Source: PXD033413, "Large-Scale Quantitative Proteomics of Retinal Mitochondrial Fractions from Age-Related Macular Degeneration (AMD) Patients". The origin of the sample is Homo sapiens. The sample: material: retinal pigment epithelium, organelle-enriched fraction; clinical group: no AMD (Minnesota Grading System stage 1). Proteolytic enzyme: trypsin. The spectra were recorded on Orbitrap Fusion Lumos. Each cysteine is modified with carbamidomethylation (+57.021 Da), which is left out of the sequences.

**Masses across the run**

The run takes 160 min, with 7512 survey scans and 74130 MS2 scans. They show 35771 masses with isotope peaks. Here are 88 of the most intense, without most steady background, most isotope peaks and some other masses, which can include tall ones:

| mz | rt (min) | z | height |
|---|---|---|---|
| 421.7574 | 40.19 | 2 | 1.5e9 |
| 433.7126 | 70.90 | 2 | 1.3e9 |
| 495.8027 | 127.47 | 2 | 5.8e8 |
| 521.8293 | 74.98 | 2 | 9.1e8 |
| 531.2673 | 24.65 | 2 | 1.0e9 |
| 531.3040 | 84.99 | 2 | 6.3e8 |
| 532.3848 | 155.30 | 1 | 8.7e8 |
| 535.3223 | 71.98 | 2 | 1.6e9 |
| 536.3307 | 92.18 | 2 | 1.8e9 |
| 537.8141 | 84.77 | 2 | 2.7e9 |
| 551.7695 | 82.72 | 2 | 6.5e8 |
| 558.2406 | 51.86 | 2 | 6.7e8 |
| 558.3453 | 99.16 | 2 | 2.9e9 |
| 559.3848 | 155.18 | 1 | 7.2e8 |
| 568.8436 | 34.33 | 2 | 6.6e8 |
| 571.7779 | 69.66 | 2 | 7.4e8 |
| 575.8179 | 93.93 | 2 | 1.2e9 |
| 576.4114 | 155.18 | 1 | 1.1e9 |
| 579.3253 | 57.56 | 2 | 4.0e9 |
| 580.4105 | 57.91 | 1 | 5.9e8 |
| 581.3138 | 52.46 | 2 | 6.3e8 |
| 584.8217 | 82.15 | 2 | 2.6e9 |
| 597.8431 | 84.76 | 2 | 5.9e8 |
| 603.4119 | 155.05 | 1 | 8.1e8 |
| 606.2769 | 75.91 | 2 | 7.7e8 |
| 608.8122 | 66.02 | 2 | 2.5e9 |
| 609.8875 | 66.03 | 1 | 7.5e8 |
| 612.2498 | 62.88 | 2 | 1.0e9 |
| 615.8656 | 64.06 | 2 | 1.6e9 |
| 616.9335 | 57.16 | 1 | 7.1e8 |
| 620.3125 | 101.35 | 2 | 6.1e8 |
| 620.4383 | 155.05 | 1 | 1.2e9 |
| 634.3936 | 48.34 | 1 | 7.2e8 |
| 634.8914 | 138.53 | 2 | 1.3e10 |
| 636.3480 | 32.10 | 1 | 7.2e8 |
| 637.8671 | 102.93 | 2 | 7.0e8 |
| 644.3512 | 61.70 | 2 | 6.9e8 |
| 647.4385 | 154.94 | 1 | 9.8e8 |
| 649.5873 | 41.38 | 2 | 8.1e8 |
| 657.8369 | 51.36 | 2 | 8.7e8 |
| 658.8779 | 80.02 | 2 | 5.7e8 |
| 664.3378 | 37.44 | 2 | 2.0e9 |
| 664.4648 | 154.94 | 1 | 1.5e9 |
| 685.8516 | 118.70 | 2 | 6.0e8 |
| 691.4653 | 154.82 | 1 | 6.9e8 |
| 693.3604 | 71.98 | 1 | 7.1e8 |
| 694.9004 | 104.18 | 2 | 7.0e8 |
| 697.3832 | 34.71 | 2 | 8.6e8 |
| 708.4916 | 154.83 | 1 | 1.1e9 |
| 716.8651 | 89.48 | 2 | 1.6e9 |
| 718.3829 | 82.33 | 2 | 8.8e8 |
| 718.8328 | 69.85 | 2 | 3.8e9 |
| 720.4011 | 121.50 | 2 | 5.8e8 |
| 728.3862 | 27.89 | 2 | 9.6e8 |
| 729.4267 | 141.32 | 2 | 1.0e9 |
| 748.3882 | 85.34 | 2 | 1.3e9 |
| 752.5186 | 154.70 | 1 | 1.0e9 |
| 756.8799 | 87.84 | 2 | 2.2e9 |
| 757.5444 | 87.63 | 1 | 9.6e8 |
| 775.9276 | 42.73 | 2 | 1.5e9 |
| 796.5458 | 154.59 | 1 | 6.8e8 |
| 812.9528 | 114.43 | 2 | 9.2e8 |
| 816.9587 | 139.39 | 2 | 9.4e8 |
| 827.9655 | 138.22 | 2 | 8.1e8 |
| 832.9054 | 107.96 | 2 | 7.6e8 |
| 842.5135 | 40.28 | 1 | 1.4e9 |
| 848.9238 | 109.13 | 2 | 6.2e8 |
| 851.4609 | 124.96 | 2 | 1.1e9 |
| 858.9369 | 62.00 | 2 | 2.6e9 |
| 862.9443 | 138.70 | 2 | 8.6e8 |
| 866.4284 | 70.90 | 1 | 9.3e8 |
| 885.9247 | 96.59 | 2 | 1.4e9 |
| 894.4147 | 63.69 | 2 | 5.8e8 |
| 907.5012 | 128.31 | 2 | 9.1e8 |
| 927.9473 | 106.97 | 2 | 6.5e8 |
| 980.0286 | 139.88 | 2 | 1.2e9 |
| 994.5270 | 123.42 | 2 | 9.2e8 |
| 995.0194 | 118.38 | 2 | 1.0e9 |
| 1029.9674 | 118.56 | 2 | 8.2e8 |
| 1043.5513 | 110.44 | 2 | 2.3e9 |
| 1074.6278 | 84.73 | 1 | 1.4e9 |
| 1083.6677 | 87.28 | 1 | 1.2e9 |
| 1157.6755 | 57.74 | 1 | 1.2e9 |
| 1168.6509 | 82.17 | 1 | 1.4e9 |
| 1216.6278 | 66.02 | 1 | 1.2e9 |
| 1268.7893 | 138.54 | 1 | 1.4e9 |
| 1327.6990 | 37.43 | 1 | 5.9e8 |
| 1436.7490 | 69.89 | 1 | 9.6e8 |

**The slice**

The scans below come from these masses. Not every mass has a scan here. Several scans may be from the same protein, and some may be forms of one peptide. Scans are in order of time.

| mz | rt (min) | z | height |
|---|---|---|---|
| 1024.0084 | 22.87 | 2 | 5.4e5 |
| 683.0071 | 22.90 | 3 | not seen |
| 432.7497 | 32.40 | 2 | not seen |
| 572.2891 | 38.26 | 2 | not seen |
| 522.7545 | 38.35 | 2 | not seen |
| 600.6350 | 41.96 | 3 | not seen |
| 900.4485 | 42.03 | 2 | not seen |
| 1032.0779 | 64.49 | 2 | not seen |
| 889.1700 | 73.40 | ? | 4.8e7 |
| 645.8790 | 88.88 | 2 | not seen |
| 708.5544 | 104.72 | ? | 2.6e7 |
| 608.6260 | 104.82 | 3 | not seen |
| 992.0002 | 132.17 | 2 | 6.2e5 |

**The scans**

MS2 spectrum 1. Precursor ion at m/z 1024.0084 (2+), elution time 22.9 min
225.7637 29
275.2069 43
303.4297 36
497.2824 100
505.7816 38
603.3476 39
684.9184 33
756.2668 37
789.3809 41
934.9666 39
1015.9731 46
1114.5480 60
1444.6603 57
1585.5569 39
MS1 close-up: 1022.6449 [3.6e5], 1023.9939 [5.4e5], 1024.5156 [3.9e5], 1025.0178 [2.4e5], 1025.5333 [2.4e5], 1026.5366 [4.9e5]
Putative peptide: RKPDYEPVENTDEAQKK - high
Protein: ADP-ribosylation factor GTPase-activating protein 3 (ARFGAP3, Q9NP61)
Peaks accounted for:
275.2069 → y2
497.2824 → b4
603.3476 → y5
789.3809 → b6
1114.5480 → b9
1444.6603 → b12

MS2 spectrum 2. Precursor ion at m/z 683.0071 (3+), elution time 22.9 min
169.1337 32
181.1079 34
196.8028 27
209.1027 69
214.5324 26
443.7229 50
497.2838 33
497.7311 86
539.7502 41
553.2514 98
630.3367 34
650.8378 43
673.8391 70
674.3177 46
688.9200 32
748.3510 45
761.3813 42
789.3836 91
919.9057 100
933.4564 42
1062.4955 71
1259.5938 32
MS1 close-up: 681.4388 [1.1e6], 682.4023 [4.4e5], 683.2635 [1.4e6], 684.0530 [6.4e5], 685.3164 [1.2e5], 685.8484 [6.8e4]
Putative peptide: RKPDYEPVENTDEAQKK - high
Protein: ADP-ribosylation factor GTPase-activating protein 3 (ARFGAP3, Q9NP61)
Peaks accounted for:
443.7229 → b7^2
497.2838 → b4
789.3836 → b6
933.4564 → y8
1062.4955 → y9

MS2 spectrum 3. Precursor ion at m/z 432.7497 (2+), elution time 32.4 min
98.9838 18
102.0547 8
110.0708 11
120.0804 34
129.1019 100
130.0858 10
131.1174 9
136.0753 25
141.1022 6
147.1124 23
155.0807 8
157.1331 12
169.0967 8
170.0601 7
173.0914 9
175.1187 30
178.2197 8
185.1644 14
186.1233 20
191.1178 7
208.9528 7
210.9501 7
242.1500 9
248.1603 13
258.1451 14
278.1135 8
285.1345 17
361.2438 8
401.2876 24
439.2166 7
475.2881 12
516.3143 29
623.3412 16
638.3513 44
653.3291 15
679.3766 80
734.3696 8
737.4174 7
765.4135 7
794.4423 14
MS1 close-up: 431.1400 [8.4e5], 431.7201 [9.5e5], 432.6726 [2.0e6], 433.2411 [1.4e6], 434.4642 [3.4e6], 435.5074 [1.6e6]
Putative peptide: GKYDLLR - moderate
Protein: Small ribosomal subunit protein mS22 (MRPS22, P82650), if the peptide is right
Peaks accounted for:
136.0753 → imm(Y)
169.0967 → b2-NH3
175.1187 → y1
186.1233 → b2
401.2876 → y3
516.3143 → y4
679.3766 → y5

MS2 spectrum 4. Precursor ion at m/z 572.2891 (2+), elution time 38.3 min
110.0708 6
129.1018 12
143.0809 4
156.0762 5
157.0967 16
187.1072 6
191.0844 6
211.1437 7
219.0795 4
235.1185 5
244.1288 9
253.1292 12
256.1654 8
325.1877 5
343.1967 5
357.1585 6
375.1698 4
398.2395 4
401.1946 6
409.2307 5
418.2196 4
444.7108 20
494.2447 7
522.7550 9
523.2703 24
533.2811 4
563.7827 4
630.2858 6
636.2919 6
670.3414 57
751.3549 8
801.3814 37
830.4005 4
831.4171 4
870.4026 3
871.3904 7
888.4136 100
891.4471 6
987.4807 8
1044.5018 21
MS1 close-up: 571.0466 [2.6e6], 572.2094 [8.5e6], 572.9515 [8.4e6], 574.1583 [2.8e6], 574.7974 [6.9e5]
Putative peptide: VGVSMFNRPH - very high
Protein: Transmembrane protein 14C (TMEM14C, Q9P0S9)
Peaks accounted for:
110.0708 → imm(H)
129.1018 → a2
156.0762 → y1
157.0967 → b2
187.1072 → int. VS
191.0844 → int. SM-CO
219.0795 → int. SM
235.1185 → y2-H2O
244.1288 → int. GVS
253.1292 → y2
256.1654 → b3
325.1877 → b4-H2O
343.1967 → b4
375.1698 → int. GVSM
401.1946 → y6^2
409.2307 → y3
418.2196 → int. FNR
444.7108 → y7^2
494.2447 → y8^2
522.7550 → y9^2
523.2703 → y4
670.3414 → y5
801.3814 → y6
870.4026 → y7-H2O
871.3904 → y7-NH3
888.4136 → y7
891.4471 → b8
987.4807 → y8
1044.5018 → y9

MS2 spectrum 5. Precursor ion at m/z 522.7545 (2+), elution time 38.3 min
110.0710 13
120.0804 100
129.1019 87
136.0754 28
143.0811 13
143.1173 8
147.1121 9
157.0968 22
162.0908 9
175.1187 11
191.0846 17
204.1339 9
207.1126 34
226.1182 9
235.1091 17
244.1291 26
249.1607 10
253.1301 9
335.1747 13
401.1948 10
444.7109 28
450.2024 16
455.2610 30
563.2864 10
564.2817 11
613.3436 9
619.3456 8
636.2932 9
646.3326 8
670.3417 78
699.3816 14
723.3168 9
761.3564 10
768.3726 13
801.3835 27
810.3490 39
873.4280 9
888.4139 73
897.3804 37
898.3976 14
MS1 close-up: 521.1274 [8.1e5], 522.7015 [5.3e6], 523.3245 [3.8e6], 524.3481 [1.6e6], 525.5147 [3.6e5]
Compared with scan 4, the neutral mass is about 99.07 Da lighter. Recurring here: that scan's y2, y5, y6, y6^2, y7 and y7^2. Shifted by that mass: scan 4's b3 to 157.0968 (b2 here), b4 to 244.1291 (b3 here).
Putative peptide: GVSMFNRPH - very high
Protein: Transmembrane protein 14C (TMEM14C, Q9P0S9)
Peaks accounted for:
110.0710 → imm(H)
120.0804 → imm(F)
129.1019 → a2
157.0968 → b2
226.1182 → b3-H2O
244.1291 → b3
253.1301 → y2
401.1948 → y6^2
444.7109 → y7^2
670.3417 → y5
801.3835 → y6
888.4139 → y7

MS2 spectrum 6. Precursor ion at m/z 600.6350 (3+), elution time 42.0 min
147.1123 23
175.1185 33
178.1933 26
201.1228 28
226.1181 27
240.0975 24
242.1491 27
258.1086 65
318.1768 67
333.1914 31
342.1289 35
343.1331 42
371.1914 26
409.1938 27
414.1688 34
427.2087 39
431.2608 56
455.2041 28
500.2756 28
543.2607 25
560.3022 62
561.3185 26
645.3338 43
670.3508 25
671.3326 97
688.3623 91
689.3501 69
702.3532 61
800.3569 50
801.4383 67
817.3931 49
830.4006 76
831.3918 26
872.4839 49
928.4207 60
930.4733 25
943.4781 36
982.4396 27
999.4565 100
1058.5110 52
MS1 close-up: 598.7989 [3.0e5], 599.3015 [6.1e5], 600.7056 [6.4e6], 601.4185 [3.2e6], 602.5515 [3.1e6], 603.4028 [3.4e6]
Putative peptide: IYHEQEQALQELGNK - very high
Protein: RUN and FYVE domain-containing protein 2 (RUFY2, Q8WXA3)
Peaks accounted for:
147.1123 → y1
240.0975 → int. EQ-H2O
242.1491 → int. LQ
258.1086 → int. EQ
318.1768 → y3
371.1914 → int. LQE
431.2608 → y4
543.2607 → b4
560.3022 → y5
670.3508 → y6-H2O
671.3326 → y6-NH3
688.3623 → y6
800.3569 → b6
801.4383 → y7
872.4839 → y8
928.4207 → b7
982.4396 → b8-NH3
999.4565 → b8

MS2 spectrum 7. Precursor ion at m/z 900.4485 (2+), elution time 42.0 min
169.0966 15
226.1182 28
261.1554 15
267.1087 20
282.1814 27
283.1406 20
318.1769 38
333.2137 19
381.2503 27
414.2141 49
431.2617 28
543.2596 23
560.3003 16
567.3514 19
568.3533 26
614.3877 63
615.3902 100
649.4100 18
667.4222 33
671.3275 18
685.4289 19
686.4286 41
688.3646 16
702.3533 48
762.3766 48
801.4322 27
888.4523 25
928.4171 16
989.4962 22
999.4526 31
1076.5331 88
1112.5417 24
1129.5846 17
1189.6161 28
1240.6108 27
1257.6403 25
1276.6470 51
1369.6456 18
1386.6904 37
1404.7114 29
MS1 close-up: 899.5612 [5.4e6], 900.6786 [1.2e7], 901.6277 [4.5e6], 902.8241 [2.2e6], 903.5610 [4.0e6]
The same neutral mass as scan 6, at another charge and at about the same time. The peaks in common include that scan's b4, b7, b8, y3, y4, y5 and y6.
Putative peptide: IYHEQEQALQELGNK - very high
Protein: RUN and FYVE domain-containing protein 2 (RUFY2, Q8WXA3)
Peaks accounted for:
261.1554 → y2
318.1769 → y3
414.2141 → b3
431.2617 → y4
543.2596 → b4
560.3003 → y5
688.3646 → y6
762.3766 → y13^2
928.4171 → b7
999.4526 → b8
1112.5417 → b9
1129.5846 → y10
1240.6108 → b10
1257.6403 → y11
1369.6456 → b11
1386.6904 → y12
Probable second peptide in the scan: IGPQQSISTSVGPSASQR (2+, m/z 900.47): y7 702.3533, y9 888.4523, y10 989.4962, y11 1076.5331, y12 1189.6161, y13 1276.6470, y14 1404.7114

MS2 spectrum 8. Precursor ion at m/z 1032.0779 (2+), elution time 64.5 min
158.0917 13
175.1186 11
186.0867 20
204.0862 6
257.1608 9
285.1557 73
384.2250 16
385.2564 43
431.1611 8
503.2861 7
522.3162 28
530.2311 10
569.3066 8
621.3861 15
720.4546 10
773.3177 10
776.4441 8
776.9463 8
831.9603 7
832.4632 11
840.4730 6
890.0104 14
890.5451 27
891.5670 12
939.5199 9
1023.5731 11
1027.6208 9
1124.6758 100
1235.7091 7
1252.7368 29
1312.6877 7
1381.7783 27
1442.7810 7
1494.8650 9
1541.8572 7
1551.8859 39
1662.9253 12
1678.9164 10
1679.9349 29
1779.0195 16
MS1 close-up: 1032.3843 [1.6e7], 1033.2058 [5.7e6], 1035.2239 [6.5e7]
Putative peptide: NAVVQGLEQPHGLVVHPLR - very high
Protein: Prolow-density lipoprotein receptor-related protein 1 (LRP1, Q07954)
Peaks accounted for:
158.0917 → a2
175.1186 → y1
186.0867 → b2
257.1608 → a3
285.1557 → b3
384.2250 → b4
385.2564 → y3
522.3162 → y4
569.3066 → b6
621.3861 → y5
720.4546 → y6
776.4441 → y14^2
776.9463 → y14^2+i
831.9603 → y15-NH3^2
832.4632 → y15-NH3^2+i
840.4730 → y15^2
890.0104 → y16^2
1023.5731 → p-NH3^2
1027.6208 → y9
1124.6758 → y10
1235.7091 → y11-NH3
1252.7368 → y11
1381.7783 → y12
1442.7810 → b14
1494.8650 → y13
1541.8572 → b15
1551.8859 → y14
1662.9253 → y15-NH3
1678.9164 → b16
1679.9349 → y15
1779.0195 → y16

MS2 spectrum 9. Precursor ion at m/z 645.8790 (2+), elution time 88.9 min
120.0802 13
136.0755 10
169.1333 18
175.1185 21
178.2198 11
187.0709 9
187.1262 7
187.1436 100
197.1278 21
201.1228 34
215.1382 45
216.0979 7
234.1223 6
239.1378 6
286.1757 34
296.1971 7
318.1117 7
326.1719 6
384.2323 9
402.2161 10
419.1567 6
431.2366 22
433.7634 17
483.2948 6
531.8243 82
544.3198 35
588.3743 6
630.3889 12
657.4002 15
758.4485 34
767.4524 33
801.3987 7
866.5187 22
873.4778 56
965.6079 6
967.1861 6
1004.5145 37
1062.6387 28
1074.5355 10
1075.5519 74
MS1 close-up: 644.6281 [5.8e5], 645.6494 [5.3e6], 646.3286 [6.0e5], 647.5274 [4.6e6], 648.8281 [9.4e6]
Putative peptide: DIPVVHQLLTR - very high
Protein: Glycylpeptide N-tetradecanoyltransferase 1 (NMT1, P30419)
Peaks accounted for:
175.1185 → y1
201.1228 → a2
296.1971 → int. PVV
326.1719 → b3
384.2323 → y6^2
433.7634 → y7^2
483.2948 → y8^2
531.8243 → y9^2
588.3743 → y10^2
630.3889 → y5
767.4524 → y6
866.5187 → y7
1062.6387 → y9

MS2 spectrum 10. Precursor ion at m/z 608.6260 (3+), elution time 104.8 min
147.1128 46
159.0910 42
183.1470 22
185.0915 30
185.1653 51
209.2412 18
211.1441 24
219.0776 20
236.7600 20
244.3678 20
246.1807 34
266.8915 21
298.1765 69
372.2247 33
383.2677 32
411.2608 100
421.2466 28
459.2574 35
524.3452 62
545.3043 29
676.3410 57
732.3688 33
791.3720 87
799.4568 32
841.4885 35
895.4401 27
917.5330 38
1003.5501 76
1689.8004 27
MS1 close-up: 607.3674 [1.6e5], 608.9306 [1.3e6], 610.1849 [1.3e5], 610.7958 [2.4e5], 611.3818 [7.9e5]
Putative peptide: SPLIIFSDCDMNNAVK - very high
Protein: 4-trimethylaminobutyraldehyde dehydrogenase (ALDH9A1, P49189)
Peaks accounted for:
147.1128 → y1
185.0915 → b2
211.1441 → int. PL
246.1807 → y2
298.1765 → b3
383.2677 → a4
411.2608 → b4
524.3452 → b5
545.3043 → y5
676.3410 → y6
791.3720 → y7

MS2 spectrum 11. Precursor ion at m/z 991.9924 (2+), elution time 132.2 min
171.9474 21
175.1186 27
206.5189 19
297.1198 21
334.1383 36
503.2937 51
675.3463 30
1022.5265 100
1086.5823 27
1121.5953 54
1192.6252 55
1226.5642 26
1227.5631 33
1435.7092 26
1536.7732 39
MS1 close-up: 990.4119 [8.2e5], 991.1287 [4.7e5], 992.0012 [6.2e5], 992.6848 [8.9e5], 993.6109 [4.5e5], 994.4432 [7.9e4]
Putative peptide: FGEITNEAVSFLGDSLQR - very high
Protein: Protein furry homolog-like (FRYL, O94915)
Peaks accounted for:
175.1186 → y1
334.1383 → b3
503.2937 → y4
675.3463 → y6
1022.5265 → y9
1121.5953 → y10
1192.6252 → y11
1435.7092 → y13
1536.7732 → y14

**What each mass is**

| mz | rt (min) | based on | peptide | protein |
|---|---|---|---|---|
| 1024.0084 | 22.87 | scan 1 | RKPDYEPVENTDEAQKK | ARFGAP3 |
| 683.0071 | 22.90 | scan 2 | RKPDYEPVENTDEAQKK | ARFGAP3 |
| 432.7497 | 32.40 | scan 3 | GKYDLLR (uncertain) | MRPS22, if the peptide is right |
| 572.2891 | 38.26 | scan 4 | VGVSMFNRPH | TMEM14C |
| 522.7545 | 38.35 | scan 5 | GVSMFNRPH | TMEM14C |
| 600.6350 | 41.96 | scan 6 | IYHEQEQALQELGNK | RUFY2 |
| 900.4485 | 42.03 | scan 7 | IYHEQEQALQELGNK | RUFY2 |
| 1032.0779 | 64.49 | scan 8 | NAVVQGLEQPHGLVVHPLR | LRP1 |
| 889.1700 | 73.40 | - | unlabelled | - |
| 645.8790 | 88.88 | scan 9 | DIPVVHQLLTR | NMT1 |
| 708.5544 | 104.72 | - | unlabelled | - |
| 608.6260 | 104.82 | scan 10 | SPLIIFSDCDMNNAVK | ALDH9A1 |
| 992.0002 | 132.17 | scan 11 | FGEITNEAVSFLGDSLQR | FRYL |

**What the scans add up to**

- Scans 4 and 5: 2 peptides of Transmembrane protein 14C (TMEM14C, Q9P0S9). These scans cover residues 103-112 of its 112 residues.